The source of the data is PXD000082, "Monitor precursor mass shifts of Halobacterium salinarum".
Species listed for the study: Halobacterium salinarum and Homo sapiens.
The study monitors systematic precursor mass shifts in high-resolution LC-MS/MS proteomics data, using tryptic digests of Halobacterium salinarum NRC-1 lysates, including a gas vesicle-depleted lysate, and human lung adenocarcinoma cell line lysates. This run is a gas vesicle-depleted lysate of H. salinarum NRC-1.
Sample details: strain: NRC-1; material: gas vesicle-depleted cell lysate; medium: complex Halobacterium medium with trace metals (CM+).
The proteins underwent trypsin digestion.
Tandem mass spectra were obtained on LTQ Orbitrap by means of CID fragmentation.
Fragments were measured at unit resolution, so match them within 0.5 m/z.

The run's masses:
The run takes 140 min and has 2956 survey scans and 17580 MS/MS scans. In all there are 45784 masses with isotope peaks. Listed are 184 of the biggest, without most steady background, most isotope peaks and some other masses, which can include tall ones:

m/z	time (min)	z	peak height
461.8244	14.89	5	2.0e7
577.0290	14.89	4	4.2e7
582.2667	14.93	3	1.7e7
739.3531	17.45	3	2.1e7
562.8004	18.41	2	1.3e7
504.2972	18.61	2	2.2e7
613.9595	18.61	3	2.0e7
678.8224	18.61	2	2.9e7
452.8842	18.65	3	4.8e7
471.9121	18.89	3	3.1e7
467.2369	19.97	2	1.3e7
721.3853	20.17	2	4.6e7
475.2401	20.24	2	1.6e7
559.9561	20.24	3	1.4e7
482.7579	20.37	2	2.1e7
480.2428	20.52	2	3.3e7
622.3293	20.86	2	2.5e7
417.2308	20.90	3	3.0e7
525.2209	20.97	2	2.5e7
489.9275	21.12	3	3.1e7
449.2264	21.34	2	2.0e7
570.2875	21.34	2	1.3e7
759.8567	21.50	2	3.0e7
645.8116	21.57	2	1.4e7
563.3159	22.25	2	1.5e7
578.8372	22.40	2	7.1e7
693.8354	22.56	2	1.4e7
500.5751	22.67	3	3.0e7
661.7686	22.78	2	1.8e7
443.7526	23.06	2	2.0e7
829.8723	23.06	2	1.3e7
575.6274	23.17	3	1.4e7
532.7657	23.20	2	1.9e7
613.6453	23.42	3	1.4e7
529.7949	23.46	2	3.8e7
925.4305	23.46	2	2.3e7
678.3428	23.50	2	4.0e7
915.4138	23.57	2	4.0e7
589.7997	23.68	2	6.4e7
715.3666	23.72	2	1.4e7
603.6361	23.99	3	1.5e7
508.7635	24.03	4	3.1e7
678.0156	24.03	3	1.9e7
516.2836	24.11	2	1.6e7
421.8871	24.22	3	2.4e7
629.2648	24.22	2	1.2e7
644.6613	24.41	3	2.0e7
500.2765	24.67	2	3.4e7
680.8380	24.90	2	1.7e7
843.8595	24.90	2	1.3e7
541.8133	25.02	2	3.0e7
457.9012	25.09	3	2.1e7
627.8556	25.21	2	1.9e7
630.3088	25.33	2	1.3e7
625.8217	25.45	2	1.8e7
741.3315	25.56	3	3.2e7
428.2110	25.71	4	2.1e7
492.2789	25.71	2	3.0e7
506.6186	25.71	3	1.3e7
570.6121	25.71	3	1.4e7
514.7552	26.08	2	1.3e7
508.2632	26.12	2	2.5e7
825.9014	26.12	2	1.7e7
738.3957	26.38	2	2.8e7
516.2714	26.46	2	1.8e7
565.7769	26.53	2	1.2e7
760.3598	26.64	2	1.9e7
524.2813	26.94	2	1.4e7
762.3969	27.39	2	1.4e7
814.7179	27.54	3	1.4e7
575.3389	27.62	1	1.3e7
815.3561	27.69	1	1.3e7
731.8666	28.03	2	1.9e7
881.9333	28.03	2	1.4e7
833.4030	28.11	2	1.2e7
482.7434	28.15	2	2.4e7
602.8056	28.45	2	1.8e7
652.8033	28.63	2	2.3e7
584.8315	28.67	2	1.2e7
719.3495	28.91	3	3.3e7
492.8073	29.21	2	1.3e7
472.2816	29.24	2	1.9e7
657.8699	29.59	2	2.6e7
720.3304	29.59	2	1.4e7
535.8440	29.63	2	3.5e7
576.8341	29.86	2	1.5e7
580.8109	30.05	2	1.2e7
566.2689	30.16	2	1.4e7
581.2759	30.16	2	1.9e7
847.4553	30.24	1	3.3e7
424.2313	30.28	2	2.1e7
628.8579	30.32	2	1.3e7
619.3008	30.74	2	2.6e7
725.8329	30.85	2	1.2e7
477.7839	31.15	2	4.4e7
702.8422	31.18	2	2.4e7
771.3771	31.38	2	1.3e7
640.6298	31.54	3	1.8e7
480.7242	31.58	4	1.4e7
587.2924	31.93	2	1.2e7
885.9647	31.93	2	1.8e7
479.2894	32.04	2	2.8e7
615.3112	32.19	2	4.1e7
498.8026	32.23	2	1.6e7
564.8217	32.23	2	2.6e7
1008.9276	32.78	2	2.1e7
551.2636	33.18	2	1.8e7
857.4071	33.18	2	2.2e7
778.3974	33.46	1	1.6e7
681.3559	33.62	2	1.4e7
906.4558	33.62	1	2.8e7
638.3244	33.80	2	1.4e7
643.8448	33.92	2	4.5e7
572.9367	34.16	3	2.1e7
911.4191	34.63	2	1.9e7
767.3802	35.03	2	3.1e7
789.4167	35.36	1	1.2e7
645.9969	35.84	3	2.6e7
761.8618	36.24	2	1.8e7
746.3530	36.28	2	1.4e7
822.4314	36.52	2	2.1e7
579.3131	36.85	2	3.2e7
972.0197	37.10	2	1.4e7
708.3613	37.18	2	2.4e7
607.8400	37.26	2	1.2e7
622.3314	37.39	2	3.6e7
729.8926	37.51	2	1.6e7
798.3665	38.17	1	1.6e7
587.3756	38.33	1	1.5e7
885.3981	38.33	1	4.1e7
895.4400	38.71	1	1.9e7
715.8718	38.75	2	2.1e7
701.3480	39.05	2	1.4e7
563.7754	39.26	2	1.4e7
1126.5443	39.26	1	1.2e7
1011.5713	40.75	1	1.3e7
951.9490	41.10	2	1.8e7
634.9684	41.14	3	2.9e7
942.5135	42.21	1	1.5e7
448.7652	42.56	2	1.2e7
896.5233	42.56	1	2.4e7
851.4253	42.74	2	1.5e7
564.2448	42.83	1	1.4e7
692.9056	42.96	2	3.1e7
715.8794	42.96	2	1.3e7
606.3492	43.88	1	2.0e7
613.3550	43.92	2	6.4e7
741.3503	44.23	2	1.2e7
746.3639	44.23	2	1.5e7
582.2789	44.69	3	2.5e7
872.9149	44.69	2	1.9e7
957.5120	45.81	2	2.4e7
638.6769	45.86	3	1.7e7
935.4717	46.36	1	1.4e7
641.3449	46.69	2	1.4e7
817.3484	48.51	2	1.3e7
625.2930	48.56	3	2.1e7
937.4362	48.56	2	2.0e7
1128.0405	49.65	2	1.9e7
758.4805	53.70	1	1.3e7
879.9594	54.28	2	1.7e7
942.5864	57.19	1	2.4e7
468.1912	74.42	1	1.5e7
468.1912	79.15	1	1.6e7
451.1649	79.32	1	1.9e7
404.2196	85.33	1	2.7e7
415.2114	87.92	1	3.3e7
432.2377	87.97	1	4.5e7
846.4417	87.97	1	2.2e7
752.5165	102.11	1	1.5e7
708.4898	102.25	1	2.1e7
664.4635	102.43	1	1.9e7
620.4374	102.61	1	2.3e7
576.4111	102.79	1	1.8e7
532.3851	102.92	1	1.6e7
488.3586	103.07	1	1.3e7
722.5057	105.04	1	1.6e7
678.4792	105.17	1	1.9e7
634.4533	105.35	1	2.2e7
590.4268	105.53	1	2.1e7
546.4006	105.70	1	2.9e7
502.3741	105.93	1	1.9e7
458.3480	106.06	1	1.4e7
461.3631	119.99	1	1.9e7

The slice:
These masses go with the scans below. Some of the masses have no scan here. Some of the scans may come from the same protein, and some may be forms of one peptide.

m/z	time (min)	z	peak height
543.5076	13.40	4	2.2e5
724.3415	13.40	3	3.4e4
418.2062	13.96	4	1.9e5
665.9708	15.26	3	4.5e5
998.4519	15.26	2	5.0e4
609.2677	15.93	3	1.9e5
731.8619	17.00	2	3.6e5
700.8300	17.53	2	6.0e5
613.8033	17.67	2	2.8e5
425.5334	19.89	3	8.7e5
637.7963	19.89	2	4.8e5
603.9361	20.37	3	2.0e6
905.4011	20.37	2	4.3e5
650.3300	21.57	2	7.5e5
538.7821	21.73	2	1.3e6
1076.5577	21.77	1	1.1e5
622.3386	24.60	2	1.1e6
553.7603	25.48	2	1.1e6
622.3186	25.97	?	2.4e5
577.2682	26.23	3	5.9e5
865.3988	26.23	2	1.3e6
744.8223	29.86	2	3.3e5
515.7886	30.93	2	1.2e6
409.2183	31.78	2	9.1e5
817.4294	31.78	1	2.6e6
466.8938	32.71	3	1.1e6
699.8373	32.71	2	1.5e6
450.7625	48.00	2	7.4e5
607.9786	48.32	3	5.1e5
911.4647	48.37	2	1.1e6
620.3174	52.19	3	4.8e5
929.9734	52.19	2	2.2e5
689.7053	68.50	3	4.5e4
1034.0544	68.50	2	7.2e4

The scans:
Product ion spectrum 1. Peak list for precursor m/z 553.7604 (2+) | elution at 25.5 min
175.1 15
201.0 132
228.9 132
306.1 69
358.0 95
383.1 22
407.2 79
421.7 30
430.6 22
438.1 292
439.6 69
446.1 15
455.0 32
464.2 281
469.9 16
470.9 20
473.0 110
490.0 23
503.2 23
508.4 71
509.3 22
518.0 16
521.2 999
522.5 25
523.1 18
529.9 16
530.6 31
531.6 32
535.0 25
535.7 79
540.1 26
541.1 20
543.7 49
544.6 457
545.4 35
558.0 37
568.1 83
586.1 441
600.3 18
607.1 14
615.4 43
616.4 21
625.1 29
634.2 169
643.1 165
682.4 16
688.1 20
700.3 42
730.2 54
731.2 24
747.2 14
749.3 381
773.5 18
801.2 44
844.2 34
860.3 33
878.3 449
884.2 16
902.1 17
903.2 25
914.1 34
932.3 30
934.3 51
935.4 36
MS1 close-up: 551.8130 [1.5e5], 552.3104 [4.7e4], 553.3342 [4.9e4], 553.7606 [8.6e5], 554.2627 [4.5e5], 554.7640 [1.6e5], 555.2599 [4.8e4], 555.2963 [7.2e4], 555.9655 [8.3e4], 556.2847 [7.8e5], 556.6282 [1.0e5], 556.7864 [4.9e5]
What each peak is: 175.1 (y1+); 306.1 (y2+); 407.2 (y3+); 464.2 (y4+); 521.2 (y5+); 634.2 (y6+); 749.3 (y7+); 878.3 (y8+); 439.6 (y8++); 228.9 (b2+); 358.0 (b3+); 473.0 (b4+); 586.1 (b5+); 643.1 (b6+); 700.3 (b7+); 801.2 (b8+); 932.3 (b9+); 503.2 (y5-H2O+); 860.3 (y8-H2O+); 455.0 (b4-H2O+); 568.1 (b5-H2O+); 625.1 (b6-H2O+); 201.0 (a2+); 544.6 (precursor-H2O++)
Candidates:
  DLEDLGGTMR [very high]
Protein: CTP synthase (pyrG, Q9HP32)

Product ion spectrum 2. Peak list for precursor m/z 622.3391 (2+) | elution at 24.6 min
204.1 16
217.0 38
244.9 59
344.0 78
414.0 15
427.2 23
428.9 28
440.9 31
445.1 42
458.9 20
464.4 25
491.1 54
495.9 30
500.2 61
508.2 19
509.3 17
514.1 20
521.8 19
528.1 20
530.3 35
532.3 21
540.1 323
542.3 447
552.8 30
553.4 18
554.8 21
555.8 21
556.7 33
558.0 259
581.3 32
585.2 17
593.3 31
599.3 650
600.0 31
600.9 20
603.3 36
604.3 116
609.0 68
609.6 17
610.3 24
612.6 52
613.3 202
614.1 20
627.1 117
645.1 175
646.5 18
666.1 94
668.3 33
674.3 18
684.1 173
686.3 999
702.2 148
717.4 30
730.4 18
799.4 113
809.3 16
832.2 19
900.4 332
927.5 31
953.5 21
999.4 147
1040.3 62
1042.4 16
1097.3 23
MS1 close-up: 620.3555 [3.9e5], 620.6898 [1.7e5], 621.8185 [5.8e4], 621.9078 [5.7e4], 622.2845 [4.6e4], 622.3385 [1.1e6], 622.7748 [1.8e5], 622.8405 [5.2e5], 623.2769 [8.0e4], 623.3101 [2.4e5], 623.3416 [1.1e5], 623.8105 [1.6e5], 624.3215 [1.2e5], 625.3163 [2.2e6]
What each peak is: 542.3 (y6+); 599.3 (y7+); 686.3 (y8+); 900.4 (y10+); 999.4 (y11+); 500.2 (y11++); 556.7 (y12++); 244.9 (b2+); 344.0 (b3+); 558.0 (b5+); 645.1 (b6+); 702.2 (b7+); 953.5 (b10+); 1040.3 (b11+); 1097.3 (b12+); 581.3 (y7-H2O+); 668.3 (y8-H2O+); 540.1 (b5-H2O+); 627.1 (b6-H2O+); 684.1 (b7-H2O+); 217.0 (a2+); 530.3 (a5+); 799.4 (y9+ or b8+); 613.3 (precursor-H2O++)
Candidates:
  MLVTISGPPGSGK [very high]
Protein: Cytidylate kinase (cmk, Q9HPA5)

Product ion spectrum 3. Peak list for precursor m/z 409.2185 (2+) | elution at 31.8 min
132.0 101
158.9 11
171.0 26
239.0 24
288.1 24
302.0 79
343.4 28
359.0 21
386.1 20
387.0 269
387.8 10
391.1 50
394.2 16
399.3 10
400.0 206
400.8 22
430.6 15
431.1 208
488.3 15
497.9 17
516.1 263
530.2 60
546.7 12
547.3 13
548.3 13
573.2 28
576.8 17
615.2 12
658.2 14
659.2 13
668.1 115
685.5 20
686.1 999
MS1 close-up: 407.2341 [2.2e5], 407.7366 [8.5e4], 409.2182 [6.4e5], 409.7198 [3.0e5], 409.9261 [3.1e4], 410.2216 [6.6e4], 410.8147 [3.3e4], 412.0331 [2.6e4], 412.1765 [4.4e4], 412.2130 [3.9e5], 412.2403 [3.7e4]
What each peak is: 132.0 (y1+); 431.1 (y4+); 530.2 (y5+); 288.1 (b3+); 387.0 (b4+); 615.2 (b6+); 686.1 (b7+); 668.1 (b7-H2O+); 359.0 (a4+); 400.0 (precursor-H2O++)
Candidates:
  TGEVDIAL [very high]
Protein: CTP synthase (pyrG, Q9HP32)

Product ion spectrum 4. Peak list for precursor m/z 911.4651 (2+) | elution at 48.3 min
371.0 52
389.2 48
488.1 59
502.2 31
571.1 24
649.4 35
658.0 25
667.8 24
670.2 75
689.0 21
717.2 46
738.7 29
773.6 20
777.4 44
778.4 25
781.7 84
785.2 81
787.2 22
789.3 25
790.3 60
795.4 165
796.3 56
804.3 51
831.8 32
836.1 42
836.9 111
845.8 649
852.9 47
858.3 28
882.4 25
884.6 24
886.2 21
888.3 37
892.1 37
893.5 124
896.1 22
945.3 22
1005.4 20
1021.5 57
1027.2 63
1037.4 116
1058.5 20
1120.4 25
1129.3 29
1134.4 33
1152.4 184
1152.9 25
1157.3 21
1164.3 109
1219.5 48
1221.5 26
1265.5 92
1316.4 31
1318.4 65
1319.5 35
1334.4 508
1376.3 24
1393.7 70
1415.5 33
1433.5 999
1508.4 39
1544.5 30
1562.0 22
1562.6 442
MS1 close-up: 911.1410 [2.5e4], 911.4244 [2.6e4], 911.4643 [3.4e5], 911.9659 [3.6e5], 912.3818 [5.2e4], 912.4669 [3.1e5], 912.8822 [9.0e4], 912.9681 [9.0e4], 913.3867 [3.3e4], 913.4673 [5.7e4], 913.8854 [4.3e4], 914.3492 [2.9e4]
What each peak is: 389.2 (y3+); 488.1 (y4+); 795.4 (y7+); 1037.4 (y9+); 1152.4 (y10+); 1265.5 (y11+); 1393.7 (y12+); 1508.4 (y13+); 804.3 (y14++); 670.2 (b6+); 785.2 (b7+); 1027.2 (b9+); 1164.3 (b10+); 1221.5 (b11+); 1334.4 (b12+); 1433.5 (b13+); 1562.6 (b14+); 781.7 (b14++); 845.8 (b15++); 371.0 (y3-H2O+); 777.4 (y7-H2O+); 1134.4 (y10-H2O+); 896.1 (b8-H2O+); 1316.4 (b12-H2O+); 1415.5 (b13-H2O+); 1544.5 (b14-H2O+); 836.9 (b15-H2O++); 886.2 (a8+); 796.3 (y7+ M+1)
Candidates:
  VDVDQLDELHGLVEQL [very high]
Protein: Chemotaxis protein CheA (cheA, B0R4J9)

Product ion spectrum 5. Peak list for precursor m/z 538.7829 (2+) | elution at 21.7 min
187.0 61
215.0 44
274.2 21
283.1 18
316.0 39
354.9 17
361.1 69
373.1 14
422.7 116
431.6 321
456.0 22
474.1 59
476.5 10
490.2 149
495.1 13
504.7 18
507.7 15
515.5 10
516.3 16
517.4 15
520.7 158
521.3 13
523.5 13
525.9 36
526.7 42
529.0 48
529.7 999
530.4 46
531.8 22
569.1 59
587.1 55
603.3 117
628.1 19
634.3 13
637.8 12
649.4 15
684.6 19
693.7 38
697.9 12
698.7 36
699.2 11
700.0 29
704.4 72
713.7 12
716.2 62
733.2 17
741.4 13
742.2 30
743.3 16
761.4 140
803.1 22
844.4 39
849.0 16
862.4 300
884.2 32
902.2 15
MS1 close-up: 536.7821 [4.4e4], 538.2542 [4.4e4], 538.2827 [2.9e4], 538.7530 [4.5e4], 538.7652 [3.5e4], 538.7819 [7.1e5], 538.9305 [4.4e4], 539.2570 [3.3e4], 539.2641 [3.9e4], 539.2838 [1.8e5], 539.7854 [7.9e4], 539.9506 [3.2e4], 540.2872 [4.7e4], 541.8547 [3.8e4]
What each peak is: 274.2 (y2+); 361.1 (y3+); 490.2 (y4+); 603.3 (y5+); 704.4 (y6+); 761.4 (y7+); 862.4 (y8+); 431.6 (y8++); 215.0 (b2+); 316.0 (b3+); 474.1 (b5+); 587.1 (b6+); 716.2 (b7+); 803.1 (b8+); 844.4 (y8-H2O+); 422.7 (y8-H2O++); 456.0 (b5-H2O+); 569.1 (b6-H2O+); 187.0 (a2+); 529.7 (precursor-H2O++)
Candidates:
  DVTGTIESVR [very high]
Protein: Chemotaxis protein CheA (cheA, B0R4J9)

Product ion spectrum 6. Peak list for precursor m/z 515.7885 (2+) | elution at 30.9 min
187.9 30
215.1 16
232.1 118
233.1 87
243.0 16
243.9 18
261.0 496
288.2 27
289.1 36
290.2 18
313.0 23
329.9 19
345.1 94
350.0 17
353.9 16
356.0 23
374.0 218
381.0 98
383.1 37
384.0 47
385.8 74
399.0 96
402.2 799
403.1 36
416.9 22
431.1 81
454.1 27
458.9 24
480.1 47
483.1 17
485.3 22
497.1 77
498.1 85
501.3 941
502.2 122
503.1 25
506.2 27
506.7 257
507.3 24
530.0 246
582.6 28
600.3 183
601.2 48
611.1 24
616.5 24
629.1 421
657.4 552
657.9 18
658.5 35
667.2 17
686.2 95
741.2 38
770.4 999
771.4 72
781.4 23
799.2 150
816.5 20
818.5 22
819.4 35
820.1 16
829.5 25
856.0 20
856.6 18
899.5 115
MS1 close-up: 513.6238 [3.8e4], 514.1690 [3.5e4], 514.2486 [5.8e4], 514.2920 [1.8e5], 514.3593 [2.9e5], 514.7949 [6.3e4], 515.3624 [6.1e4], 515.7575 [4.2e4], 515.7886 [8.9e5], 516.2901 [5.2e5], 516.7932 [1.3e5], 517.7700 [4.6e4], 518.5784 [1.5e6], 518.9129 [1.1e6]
What each peak is: 232.1 (y2+); 345.1 (y3+); 402.2 (y4+); 501.3 (y5+); 600.3 (y6+); 657.4 (y7+); 770.4 (y8+); 385.8 (y8++); 899.5 (y9+); 261.0 (b2+); 374.0 (b3+); 431.1 (b4+); 530.0 (b5+); 629.1 (b6+); 686.2 (b7+); 799.2 (b8+); 243.0 (b2-H2O+); 356.0 (b3-H2O+); 781.4 (b8-H2O+); 506.7 (precursor-H2O++); 502.2 (y5+ M+1)
Candidates:
  MELGVVGLGR [very high]
Protein: 6-phosphogluconate dehydrogenase, NAD(+)-dependent, decarboxylating (yqeC, Q9HMG5)

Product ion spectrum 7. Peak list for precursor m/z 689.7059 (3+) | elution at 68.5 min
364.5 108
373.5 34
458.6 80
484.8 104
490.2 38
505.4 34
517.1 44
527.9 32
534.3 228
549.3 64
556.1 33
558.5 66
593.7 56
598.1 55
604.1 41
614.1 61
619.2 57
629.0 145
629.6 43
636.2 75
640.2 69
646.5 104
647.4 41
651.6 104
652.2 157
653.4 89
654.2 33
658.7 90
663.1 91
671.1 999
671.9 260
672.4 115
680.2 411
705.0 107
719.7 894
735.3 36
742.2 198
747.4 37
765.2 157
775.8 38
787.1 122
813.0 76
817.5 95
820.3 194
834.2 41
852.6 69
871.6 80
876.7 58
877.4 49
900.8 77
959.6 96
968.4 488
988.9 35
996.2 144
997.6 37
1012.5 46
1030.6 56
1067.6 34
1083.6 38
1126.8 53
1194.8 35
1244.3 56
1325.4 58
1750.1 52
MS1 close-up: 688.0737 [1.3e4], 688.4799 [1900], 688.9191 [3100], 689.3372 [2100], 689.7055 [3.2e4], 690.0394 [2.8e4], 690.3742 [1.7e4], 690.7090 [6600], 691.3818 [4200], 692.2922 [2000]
What each peak is: 629.0 (y5+); 742.2 (y6+); 598.1 (b7+); 996.2 (b11+); 534.3 (b12++); 1325.4 (b14+); 663.1 (b14++); 719.7 (b15++); 968.4 (b19++)
Candidates:
  LAALAGTVDALAEELPVDWL [high]
Protein: GAF domain protein (VNG_0750C, Q9HRD3)

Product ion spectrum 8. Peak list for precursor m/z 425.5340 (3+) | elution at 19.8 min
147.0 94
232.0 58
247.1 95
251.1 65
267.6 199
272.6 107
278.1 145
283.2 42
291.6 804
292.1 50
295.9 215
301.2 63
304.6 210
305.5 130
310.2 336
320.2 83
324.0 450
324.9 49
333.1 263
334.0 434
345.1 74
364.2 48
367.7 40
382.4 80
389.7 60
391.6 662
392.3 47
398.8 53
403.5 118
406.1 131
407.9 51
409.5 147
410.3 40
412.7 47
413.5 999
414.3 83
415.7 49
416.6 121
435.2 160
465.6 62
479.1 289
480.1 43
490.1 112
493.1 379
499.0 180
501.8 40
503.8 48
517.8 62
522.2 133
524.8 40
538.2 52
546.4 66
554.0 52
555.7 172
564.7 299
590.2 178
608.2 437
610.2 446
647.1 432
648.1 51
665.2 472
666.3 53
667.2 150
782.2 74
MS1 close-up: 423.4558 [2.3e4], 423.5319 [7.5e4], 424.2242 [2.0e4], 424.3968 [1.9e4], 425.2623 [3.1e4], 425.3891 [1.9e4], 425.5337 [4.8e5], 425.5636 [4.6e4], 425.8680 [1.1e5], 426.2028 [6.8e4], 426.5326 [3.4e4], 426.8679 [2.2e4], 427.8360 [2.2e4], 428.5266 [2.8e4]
What each peak is: 147.0 (y1+); 278.1 (y2+); 406.1 (y3+); 493.1 (y4+); 247.1 (y4++); 608.2 (y5+); 304.6 (y5++); 665.2 (y6+); 333.1 (y6++); 398.8 (y7++); 251.1 (b2+); 364.2 (b3+); 479.1 (b4+); 610.2 (b5+); 667.2 (b6+); 334.0 (b6++); 782.2 (b7+); 391.6 (b7++); 435.2 (b8++); 499.0 (b9++); 564.7 (b10++); 590.2 (y5-H2O+); 490.1 (b9-H2O++); 555.7 (b10-H2O++); 480.1 (b4+ M+1); 666.3 (y6+ M+1)
Candidates:
  IHIDMGDSQMK [very high]
Protein: Chemotaxis protein CheA (cheA, B0R4J9)

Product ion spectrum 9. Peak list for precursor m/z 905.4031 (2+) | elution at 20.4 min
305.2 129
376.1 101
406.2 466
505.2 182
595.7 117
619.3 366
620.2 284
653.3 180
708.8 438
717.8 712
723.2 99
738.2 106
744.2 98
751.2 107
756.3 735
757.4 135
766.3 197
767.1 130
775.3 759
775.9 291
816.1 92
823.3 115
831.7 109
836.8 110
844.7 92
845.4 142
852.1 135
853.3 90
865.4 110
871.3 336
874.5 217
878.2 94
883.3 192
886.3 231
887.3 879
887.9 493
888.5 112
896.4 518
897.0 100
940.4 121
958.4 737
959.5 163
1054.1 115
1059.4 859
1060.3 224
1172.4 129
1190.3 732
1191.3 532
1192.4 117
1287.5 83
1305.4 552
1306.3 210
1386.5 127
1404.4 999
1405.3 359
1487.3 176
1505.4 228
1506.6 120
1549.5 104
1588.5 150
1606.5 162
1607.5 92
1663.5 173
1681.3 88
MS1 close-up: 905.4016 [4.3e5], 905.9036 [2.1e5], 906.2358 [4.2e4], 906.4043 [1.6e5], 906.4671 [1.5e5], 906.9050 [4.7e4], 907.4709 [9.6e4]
What each peak is: 305.2 (y3+); 406.2 (y4+); 619.3 (y6+); 756.3 (y7+); 871.3 (y8+); 958.4 (y9+); 1059.4 (y10+); 1190.3 (y11+); 595.7 (y11++); 717.8 (y13++); 1549.5 (y14+); 775.3 (y14++); 831.7 (y15++); 376.1 (b3+); 620.2 (b5+); 751.2 (b6+); 852.1 (b7+); 1404.4 (b12+); 1505.4 (b13+); 1606.5 (b14+); 1663.5 (b15+); 738.2 (y7-H2O+); 940.4 (y9-H2O+); 1172.4 (y11-H2O+); 708.8 (y13-H2O++); 766.3 (y14-H2O++); 1386.5 (b12-H2O+); 1588.5 (b14-H2O+); 723.2 (a6+); 505.2 (b4+ or y5+); 653.3 (y12++ or b11++); 1287.5 (y12-H2O+ or b11-H2O+); 1305.4 (y12+ or b11+); 896.4 (precursor-H2O++); 757.4 (y7+ M+1); 853.3 (b7+ M+1); 959.5 (y9+ M+1); 1060.3 (y10+ M+1); 1405.3 (b12+ M+1); 1506.6 (b13+ M+1); 1607.5 (b14+ M+1)
Candidates:
  FLDEDMTSDHNVTTGK [very high]
Protein: CTP synthase (pyrG, Q9HP32)

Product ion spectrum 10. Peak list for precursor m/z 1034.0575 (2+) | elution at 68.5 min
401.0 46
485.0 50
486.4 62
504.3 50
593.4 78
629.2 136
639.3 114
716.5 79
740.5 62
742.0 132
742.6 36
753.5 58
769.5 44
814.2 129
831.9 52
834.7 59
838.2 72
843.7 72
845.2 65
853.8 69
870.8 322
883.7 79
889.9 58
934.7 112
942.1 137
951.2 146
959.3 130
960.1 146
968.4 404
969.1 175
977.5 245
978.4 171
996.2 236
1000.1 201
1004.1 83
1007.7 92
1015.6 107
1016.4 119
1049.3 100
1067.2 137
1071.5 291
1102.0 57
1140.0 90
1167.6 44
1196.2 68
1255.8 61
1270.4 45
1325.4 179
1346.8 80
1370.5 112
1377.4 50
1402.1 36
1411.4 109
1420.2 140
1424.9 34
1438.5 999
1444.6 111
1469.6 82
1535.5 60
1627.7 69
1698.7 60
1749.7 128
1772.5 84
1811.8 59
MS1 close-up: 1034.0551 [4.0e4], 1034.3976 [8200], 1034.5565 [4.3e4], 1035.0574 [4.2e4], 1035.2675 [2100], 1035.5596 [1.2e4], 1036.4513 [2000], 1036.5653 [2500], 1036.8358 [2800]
Same neutral mass as scan 7, at another charge and at about the same time. The peaks in common include scan 7's b11+, b14+, y5+ and y6+.
What each peak is: 629.2 (y5+); 742.0 (y6+); 1000.1 (y8+); 1071.5 (y9+); 1370.5 (y12+); 1469.6 (y13+); 1627.7 (y15+); 1698.7 (y16+); 1811.8 (y17+); 996.2 (b11+); 1067.2 (b12+); 1325.4 (b14+); 1438.5 (b15+); 1535.5 (b16+); 1749.7 (b18+); 1049.3 (b12-H2O+)
Candidates:
  LAALAGTVDALAEELPVDWL [very high]
Protein: GAF domain protein (VNG_0750C, Q9HRD3)

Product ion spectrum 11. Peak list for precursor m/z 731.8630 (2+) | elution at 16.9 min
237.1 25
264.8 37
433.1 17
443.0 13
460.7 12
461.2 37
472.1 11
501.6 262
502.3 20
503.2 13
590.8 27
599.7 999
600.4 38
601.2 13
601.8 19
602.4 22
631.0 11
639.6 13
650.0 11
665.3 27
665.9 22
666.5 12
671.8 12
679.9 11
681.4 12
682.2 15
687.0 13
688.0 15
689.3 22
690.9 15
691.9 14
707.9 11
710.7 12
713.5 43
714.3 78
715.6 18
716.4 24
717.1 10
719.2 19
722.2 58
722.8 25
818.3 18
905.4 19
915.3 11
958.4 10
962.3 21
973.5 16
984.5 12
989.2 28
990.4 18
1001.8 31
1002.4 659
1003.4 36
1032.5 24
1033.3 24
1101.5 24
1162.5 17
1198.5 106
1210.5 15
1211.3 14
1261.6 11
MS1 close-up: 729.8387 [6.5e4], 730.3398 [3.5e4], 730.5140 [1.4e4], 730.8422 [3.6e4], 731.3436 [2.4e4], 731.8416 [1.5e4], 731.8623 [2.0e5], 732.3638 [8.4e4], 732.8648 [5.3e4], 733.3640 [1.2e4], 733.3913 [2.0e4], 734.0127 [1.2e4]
What each peak is: 602.4 (y6+); 689.3 (y7+); 1002.4 (y10+); 501.6 (y10++); 1101.5 (y11+); 1198.5 (y12+); 599.7 (y12++); 461.2 (b4+); 962.3 (b9+); 590.8 (y12-H2O++); 237.1 (a2+); 722.8 (precursor-H2O++); 1003.4 (y10+ M+1)
Candidates:
  TYPVPSESTPGTAR [very high]
Protein: GAF domain protein (VNG_0750C, Q9HRD3)

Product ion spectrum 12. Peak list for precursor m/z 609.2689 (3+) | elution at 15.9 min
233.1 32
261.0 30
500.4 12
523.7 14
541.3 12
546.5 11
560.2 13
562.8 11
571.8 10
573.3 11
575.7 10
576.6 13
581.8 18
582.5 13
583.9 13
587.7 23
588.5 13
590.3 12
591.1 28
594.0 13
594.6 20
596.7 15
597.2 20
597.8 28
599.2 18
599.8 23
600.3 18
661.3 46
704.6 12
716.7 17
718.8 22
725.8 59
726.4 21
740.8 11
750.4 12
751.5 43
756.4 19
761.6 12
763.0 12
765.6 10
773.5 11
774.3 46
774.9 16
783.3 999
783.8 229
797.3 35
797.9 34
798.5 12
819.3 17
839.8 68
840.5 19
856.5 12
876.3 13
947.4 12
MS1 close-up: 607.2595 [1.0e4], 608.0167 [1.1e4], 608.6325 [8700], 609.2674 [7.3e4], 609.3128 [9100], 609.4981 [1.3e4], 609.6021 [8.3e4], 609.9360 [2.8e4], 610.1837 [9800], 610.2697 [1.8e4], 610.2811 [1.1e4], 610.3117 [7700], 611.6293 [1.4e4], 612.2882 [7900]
Against scan 9, this peptide measures about 15.99 Da heavier. Moved by the same mass, divided by the ion's charge: that scan's y13++ to 725.8, y14++ to 783.3, y15++ to 839.8.
What each peak is: 725.8 (y13++); 783.3 (y14++); 839.8 (y15++); 261.0 (b2+); 774.3 (y14-H2O++); 233.1 (a2+)
Candidates:
  FLDEDM(+15.99)TSDHNVTTGK [high]
Protein: CTP synthase (pyrG, Q9HP32)

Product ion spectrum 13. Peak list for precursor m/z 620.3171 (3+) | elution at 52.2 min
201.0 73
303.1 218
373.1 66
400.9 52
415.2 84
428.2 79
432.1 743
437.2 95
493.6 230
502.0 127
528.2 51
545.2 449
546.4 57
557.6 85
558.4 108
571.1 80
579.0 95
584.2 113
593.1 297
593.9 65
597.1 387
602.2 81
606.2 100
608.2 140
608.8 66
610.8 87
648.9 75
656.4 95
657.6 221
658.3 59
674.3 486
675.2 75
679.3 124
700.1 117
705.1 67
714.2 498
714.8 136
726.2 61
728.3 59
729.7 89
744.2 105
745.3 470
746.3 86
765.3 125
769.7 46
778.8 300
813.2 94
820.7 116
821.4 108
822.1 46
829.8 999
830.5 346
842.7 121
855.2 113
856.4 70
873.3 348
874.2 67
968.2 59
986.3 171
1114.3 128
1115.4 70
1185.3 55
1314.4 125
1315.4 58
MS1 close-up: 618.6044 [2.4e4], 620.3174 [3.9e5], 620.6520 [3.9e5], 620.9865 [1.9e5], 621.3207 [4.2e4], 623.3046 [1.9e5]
What each peak is: 303.1 (y2+); 432.1 (y3+); 545.2 (y4+); 674.3 (y5+); 745.3 (y6+); 558.4 (y9++); 679.3 (y11++); 729.7 (y12++); 765.3 (y13++); 829.8 (y14++); 201.0 (b2+); 400.9 (b4+); 502.0 (b5+); 744.2 (b7+); 1114.3 (b10+); 557.6 (b10++); 1185.3 (b11+); 593.1 (b11++); 1314.4 (b12+); 657.6 (b12++); 714.2 (b13++); 778.8 (b14++); 842.7 (b15++); 528.2 (y4-NH3+); 728.3 (y6-NH3+); 820.7 (y14-H2O++); 597.1 (b6-H2O+); 726.2 (b7-H2O+); 584.2 (b11-H2O++); 648.9 (b12-H2O++); 769.7 (b14-H2O++); 437.2 (b8++ or y7++); 493.6 (y8++ or b9++); 855.2 (y7-H2O+ or b8-H2O+); 873.3 (y7+ or b8+); 986.3 (y8+ or b9+); 546.4 (y4+ M+1); 675.2 (y5+ M+1); 746.3 (y6+ M+1); 1315.4 (b12+ M+1)
Candidates:
  SIEATIEELQAEIEQR [very high]
Protein: Smc-like protein Sph1 (sph1, Q9HHM7)

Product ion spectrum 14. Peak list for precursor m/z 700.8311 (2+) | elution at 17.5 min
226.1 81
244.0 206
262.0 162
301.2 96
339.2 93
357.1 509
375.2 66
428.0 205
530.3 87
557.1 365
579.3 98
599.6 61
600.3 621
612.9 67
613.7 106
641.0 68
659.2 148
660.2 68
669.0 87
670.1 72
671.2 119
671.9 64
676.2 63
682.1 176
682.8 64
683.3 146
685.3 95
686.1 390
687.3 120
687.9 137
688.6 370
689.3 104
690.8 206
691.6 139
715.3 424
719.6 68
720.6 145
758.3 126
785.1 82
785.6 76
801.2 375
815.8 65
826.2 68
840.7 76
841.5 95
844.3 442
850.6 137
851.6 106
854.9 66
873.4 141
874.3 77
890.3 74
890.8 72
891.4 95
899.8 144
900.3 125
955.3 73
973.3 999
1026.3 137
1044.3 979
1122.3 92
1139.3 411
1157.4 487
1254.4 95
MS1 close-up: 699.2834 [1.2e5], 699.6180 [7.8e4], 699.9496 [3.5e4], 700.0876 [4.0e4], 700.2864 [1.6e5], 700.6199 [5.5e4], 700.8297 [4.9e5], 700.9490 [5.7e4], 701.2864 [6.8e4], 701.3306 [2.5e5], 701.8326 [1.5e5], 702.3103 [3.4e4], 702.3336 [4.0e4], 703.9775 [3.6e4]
What each peak is: 262.0 (y2+); 375.2 (y3+); 600.3 (y5+); 715.3 (y6+); 844.3 (y7+); 973.3 (y8+); 1044.3 (y9+); 1157.4 (y10+); 579.3 (y10++); 244.0 (b2+); 357.1 (b3+); 428.0 (b4+); 557.1 (b5+); 686.1 (b6+); 801.2 (b7+); 1026.3 (b9+); 1139.3 (b10+); 1254.4 (b11+); 826.2 (y7-H2O+); 955.3 (y8-H2O+); 226.1 (b2-H2O+); 339.2 (b3-H2O+); 1122.3 (b10-NH3+)
Candidates:
  NELAEEDPQIDK [very high]
Protein: Cytidylate kinase (cmk, Q9HPA5)

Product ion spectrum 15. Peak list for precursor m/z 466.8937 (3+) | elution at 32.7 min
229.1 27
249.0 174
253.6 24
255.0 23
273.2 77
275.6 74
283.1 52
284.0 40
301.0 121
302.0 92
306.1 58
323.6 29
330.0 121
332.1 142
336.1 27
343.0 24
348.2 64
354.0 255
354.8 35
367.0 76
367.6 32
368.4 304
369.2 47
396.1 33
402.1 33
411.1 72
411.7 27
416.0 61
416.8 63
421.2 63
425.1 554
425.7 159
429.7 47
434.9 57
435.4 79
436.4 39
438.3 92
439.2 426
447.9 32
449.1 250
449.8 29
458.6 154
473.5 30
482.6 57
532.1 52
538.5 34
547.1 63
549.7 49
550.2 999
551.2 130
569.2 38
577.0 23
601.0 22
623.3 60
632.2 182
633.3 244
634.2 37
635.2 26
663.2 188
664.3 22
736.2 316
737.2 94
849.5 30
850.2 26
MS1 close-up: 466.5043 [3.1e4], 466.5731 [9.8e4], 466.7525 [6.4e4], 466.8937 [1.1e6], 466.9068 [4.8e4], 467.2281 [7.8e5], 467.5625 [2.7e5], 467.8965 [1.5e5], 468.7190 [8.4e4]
What each peak is: 306.1 (y2+); 550.2 (y4+); 663.2 (y5+); 332.1 (y5++); 623.3 (b6+); 736.2 (b7+); 368.4 (b7++); 849.5 (b8+); 425.1 (b8++); 551.2 (y4+ M+1); 737.2 (b7+ M+1)
Candidates:
  AHAVEDLLDEMR [very high]
Protein: Chemotaxis protein CheA (cheA, B0R4J9)

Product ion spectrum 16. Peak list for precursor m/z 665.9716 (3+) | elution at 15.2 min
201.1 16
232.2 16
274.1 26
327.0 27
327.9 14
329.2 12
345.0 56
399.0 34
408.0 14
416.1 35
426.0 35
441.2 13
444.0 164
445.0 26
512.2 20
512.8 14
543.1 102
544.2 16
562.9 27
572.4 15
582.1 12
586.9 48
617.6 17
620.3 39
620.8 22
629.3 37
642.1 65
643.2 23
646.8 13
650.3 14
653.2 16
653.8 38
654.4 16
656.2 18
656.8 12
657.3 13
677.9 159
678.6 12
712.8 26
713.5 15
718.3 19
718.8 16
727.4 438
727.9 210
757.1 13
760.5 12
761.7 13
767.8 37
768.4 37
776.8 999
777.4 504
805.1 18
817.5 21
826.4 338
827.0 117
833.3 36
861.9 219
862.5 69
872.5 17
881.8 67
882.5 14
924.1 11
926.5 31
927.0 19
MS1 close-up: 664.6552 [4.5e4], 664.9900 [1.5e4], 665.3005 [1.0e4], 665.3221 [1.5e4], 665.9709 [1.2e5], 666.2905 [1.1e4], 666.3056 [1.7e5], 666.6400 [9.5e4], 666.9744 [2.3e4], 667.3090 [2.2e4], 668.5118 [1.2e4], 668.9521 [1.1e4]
What each peak is: 629.3 (y6+); 512.2 (y10++); 562.9 (y11++); 620.3 (y12++); 677.9 (y13++); 727.4 (y14++); 776.8 (y15++); 826.4 (y16++); 861.9 (y17++); 926.5 (y18++); 274.1 (b3+); 345.0 (b4+); 444.0 (b5+); 543.1 (b6+); 642.1 (b7+); 712.8 (b15++); 767.8 (y15-H2O++); 327.0 (b4-H2O+); 426.0 (b5-H2O+); 416.1 (a5+); 445.0 (b5+ M+1); 544.2 (b6+ M+1); 643.2 (b7+ M+1)
Candidates:
  SGEAVVVDDTAAHDGPGNER [very high]
Protein: GAF domain protein (VNG_0750C, Q9HRD3)

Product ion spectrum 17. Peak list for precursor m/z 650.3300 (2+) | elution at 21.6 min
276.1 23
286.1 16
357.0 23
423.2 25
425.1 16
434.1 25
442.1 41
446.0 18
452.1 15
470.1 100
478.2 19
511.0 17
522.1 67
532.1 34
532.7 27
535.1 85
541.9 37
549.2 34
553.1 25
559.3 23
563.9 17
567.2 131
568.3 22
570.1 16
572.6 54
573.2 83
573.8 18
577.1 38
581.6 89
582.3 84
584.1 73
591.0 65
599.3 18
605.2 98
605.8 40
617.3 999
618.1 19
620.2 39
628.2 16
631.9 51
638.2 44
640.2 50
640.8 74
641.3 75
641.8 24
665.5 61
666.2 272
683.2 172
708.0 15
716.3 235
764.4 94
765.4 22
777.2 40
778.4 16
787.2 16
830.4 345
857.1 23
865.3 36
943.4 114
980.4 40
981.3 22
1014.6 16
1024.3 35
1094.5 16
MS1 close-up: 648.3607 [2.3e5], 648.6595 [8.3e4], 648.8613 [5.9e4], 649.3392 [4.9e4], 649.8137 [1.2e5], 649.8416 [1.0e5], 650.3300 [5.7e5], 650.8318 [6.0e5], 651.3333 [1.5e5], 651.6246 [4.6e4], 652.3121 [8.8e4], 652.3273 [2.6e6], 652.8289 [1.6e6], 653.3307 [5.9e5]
What each peak is: 276.1 (y2+); 617.3 (y5+); 716.3 (y6+); 830.4 (y7+); 943.4 (y8+); 357.0 (b4+); 470.1 (b5+); 584.1 (b6+); 683.2 (b7+); 1024.3 (b10+); 567.2 (b6-NH3+); 666.2 (b7-NH3+); 442.1 (a5+); 641.3 (precursor-H2O++); 568.3 (b6-NH3+ M+1); 618.1 (y5+ M+1)
Candidates:
  LGDALNVPDETR [very high]
Protein: Chemotaxis protein CheA (cheA, B0R4J9)

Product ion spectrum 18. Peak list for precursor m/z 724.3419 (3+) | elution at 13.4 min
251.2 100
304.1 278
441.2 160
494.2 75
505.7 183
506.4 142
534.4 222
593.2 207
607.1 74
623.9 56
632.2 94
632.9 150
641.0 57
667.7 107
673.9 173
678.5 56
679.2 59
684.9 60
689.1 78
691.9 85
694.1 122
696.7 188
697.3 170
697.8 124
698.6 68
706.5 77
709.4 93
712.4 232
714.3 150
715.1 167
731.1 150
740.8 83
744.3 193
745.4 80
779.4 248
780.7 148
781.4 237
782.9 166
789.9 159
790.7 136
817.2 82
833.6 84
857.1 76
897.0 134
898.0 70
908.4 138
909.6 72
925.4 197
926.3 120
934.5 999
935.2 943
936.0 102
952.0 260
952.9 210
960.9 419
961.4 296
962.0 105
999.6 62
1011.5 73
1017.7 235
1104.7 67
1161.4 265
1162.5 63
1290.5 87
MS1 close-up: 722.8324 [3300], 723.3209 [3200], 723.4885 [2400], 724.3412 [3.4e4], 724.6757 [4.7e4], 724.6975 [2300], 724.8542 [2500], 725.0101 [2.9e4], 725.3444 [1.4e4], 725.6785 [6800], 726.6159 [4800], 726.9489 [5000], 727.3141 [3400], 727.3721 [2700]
What each peak is: 304.1 (y2+); 593.2 (y5+); 779.4 (y7+); 908.4 (y8+); 1161.4 (y11+); 1290.5 (y12+); 714.3 (y13++); 782.9 (y14++); 960.9 (y17++); 641.0 (y17+++); 1017.7 (y18++); 678.5 (y18+++); 251.2 (b2+); 494.2 (b4+); 607.1 (b5+); 744.3 (b6+); 441.2 (b7++); 505.7 (b8++); 534.4 (b9++); 632.2 (b11++); 696.7 (b12++); 740.8 (b13++); 789.9 (b14++); 833.6 (b15++); 934.5 (b17++); 952.0 (y17-H2O++); 925.4 (b17-H2O++); 745.4 (b6+ M+1); 909.6 (y8+ M+1); 1162.5 (y11+ M+1)
Candidates:
  HLENLHHEGPVESVSSDER [very high]
Protein: Homolog to arabinopyranose mutase (VNG_0925C, A0A510N764)

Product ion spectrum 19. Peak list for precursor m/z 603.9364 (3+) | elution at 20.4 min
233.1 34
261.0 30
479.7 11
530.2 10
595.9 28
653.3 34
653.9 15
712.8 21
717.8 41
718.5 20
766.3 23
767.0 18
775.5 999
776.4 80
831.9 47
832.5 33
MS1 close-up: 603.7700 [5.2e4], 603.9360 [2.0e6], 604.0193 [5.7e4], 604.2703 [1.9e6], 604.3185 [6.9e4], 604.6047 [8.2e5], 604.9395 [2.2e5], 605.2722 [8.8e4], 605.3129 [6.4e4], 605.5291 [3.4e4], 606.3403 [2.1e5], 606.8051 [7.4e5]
Same neutral mass as scan 9, at another charge and at about the same time. Recurring here: that scan's y11++, y13++, y14++ and y15++.
What each peak is: 595.9 (y11++); 717.8 (y13++); 775.5 (y14++); 831.9 (y15++); 261.0 (b2+); 766.3 (y14-H2O++); 233.1 (a2+)
Candidates:
  FLDEDMTSDHNVTTGK [very high]
Protein: CTP synthase (pyrG, Q9HP32)

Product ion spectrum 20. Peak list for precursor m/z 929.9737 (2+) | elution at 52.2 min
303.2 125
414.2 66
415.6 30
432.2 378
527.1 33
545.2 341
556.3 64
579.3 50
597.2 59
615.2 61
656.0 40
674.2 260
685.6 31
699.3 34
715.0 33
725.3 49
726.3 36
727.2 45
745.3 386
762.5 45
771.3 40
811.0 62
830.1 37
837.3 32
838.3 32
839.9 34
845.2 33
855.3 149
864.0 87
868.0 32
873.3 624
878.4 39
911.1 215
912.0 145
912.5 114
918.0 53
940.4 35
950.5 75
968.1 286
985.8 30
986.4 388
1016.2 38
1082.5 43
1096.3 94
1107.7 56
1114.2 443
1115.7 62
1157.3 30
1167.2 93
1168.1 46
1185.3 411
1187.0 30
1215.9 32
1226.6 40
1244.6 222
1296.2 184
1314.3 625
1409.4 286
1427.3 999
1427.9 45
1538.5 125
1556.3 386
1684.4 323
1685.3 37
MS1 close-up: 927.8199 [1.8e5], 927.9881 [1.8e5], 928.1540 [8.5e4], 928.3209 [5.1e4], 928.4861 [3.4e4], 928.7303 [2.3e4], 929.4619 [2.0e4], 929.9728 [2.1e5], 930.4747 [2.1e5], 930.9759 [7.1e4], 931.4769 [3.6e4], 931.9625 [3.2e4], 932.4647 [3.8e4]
Same neutral mass as scan 13, in a different charge state and at about the same time. The peaks in common include scan 13's b11+, b12+, y2+, y3+, y4+, y5+, y6+ and y14++.
What each peak is: 303.2 (y2+); 432.2 (y3+); 545.2 (y4+); 674.2 (y5+); 745.3 (y6+); 986.4 (y8+); 1244.6 (y10+); 830.1 (y14++); 615.2 (b6+); 1114.2 (b10+); 1185.3 (b11+); 1314.3 (b12+); 1427.3 (b13+); 1684.4 (b15+); 414.2 (y3-H2O+); 527.1 (y4-H2O+); 1226.6 (y10-H2O+); 597.2 (b6-H2O+); 1096.3 (b10-H2O+); 1409.4 (b13-H2O+); 1538.5 (b14-H2O+); 845.2 (a8+); 855.3 (b8-H2O+ or y7-H2O+); 873.3 (y7+ or b8+); 1685.3 (b15+ M+1)
Candidates:
  SIEATIEELQAEIEQR [very high]
Protein: Smc-like protein Sph1 (sph1, Q9HHM7)

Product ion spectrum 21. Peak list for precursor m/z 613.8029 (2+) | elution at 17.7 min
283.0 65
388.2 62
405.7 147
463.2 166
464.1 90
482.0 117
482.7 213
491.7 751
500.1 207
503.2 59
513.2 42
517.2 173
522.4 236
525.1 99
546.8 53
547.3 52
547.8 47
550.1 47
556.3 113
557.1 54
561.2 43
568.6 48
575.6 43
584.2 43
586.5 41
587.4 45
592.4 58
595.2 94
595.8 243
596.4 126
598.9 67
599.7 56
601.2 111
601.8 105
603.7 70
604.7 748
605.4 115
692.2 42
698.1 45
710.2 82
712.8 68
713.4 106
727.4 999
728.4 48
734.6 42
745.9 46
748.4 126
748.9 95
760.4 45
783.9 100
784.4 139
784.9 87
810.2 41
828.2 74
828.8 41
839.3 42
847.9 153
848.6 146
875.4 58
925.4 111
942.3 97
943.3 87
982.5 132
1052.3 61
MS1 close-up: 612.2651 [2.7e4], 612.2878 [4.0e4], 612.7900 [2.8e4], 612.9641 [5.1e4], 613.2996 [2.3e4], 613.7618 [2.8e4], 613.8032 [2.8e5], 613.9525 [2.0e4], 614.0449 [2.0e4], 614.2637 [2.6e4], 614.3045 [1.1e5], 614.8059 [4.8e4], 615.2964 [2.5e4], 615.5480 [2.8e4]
What each peak is: 388.2 (y3+); 517.2 (y4+); 727.4 (y6+); 925.4 (y8+); 463.2 (y8++); 982.5 (y9+); 491.7 (y9++); 556.3 (y10++); 500.1 (b5+); 710.2 (b7+); 839.3 (b8+); 1052.3 (b10+); 482.0 (b5-H2O+); 692.2 (b7-H2O+); 604.7 (precursor-H2O++); 728.4 (y6+ M+1)
Candidates:
  DEGPTPIENVR [very high]
Protein: Cytidylate kinase (cmk, Q9HPA5)

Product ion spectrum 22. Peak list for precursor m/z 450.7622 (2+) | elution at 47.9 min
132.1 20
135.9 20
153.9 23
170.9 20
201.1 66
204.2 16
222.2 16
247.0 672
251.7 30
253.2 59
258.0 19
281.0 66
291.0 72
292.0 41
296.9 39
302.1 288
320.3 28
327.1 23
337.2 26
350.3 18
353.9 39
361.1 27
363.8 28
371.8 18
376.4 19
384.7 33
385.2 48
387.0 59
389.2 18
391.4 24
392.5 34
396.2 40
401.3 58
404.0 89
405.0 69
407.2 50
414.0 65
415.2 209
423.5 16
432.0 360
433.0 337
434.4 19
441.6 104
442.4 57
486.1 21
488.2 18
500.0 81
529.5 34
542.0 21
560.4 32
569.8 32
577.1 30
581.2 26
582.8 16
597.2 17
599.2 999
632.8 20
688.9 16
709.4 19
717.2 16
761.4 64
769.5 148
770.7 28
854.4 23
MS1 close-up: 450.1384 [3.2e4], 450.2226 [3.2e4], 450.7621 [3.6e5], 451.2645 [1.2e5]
What each peak is: no assignments
Candidates: unassigned

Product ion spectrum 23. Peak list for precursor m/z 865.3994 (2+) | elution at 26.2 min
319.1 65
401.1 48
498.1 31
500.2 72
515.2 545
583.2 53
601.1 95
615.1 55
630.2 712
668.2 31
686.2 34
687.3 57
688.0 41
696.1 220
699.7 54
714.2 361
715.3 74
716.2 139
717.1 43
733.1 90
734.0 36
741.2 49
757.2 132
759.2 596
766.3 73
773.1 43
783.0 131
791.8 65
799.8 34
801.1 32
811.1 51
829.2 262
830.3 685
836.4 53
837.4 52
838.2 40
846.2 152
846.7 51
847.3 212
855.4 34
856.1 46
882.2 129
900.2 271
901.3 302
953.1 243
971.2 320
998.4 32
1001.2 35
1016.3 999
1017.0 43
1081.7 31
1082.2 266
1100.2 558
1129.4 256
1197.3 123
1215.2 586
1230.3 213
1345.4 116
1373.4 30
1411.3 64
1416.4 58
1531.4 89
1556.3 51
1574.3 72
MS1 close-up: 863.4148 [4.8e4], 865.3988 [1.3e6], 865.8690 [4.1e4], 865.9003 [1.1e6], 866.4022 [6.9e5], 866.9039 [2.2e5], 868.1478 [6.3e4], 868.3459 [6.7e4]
What each peak is: 319.1 (y2+); 515.2 (y4+); 630.2 (y5+); 759.2 (y6+); 830.3 (y7+); 901.3 (y8+); 1016.3 (y9+); 1129.4 (y10+); 1230.3 (y11+); 1345.4 (y12+); 1416.4 (y13+); 1531.4 (y14+); 766.3 (y14++); 500.2 (b5+); 601.1 (b6+); 714.2 (b7+); 829.2 (b8+); 900.2 (b9+); 971.2 (b10+); 1100.2 (b11+); 1215.2 (b12+); 1411.3 (b14+); 498.1 (y4-NH3+); 741.2 (y6-H2O+); 998.4 (y9-H2O+); 757.2 (y14-H2O++); 583.2 (b6-H2O+); 696.1 (b7-H2O+); 811.1 (b8-H2O+); 882.2 (b9-H2O+); 953.1 (b10-H2O+); 1082.2 (b11-H2O+); 1197.3 (b12-H2O+); 686.2 (a7+); 715.3 (b7+ M+1)
Candidates:
  VVDADTIDAAEDPVYH [very high]
Protein: Chemotaxis protein CheA (cheA, B0R4J9)

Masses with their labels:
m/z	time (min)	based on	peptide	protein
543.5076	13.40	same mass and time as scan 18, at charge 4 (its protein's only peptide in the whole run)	HLENLHHEGPVESVSSDER	Homolog to arabinopyranose mutase (A0A510N764) (rests on one peptide)
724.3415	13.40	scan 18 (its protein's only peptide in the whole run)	HLENLHHEGPVESVSSDER	Homolog to arabinopyranose mutase (A0A510N764) (rests on one peptide)
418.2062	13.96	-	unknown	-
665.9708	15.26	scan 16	SGEAVVVDDTAAHDGPGNER	GAF domain protein (Q9HRD3)
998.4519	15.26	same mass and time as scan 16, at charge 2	SGEAVVVDDTAAHDGPGNER	GAF domain protein (Q9HRD3)
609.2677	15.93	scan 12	FLDEDM(+15.99)TSDHNVTTGK	pyrG
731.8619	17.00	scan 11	TYPVPSESTPGTAR	GAF domain protein (Q9HRD3)
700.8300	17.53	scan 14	NELAEEDPQIDK	cmk
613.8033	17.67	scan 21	DEGPTPIENVR	cmk
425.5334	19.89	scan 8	IHIDMGDSQMK	cheA
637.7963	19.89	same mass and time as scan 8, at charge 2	IHIDMGDSQMK	cheA
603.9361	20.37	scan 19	FLDEDMTSDHNVTTGK	pyrG
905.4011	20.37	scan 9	FLDEDMTSDHNVTTGK	pyrG
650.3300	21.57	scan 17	LGDALNVPDETR	cheA
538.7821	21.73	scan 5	DVTGTIESVR	cheA
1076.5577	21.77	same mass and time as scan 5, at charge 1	DVTGTIESVR	cheA
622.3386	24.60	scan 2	MLVTISGPPGSGK	cmk
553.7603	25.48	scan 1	DLEDLGGTMR	pyrG
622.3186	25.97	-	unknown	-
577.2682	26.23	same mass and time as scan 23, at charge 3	VVDADTIDAAEDPVYH	cheA
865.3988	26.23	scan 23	VVDADTIDAAEDPVYH	cheA
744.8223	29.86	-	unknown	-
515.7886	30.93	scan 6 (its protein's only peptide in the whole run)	MELGVVGLGR	yqeC (rests on one peptide)
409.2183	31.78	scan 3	TGEVDIAL	pyrG
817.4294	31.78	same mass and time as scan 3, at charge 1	TGEVDIAL	pyrG
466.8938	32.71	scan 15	AHAVEDLLDEMR	cheA
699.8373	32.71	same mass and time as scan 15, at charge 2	AHAVEDLLDEMR	cheA
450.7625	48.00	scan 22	unknown	-
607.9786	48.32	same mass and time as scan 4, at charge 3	VDVDQLDELHGLVEQL	cheA
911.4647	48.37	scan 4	VDVDQLDELHGLVEQL	cheA
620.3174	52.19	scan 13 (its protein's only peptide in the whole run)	SIEATIEELQAEIEQR	sph1 (rests on one peptide)
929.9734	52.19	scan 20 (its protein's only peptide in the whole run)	SIEATIEELQAEIEQR	sph1 (rests on one peptide)
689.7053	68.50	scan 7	LAALAGTVDALAEELPVDWL	GAF domain protein (Q9HRD3)
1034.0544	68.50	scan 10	LAALAGTVDALAEELPVDWL	GAF domain protein (Q9HRD3)

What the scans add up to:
- Scans 1, 3, 9, 12 and 19: 3 peptides of CTP synthase (pyrG, Q9HP32). These scans cover residues 89-104, 298-305 and 431-440 of its 553 residues.
- Scans 2, 14 and 21: 3 peptides of Cytidylate kinase (cmk, Q9HPA5). These scans cover residues 1-13, 50-61 and 179-189 of its 192 residues.
- Scans 4, 5, 8, 15, 17 and 23: 6 peptides of Chemotaxis protein CheA (cheA, B0R4J9). These scans cover residues 62-73, 110-119, 154-180, 299-314 and 593-604 of its 668 residues.
- Scans 7, 10, 11 and 16: 3 peptides of GAF domain protein (VNG_0750C, Q9HRD3). These scans cover residues 48-61, 94-113 and 160-179 of its 239 residues.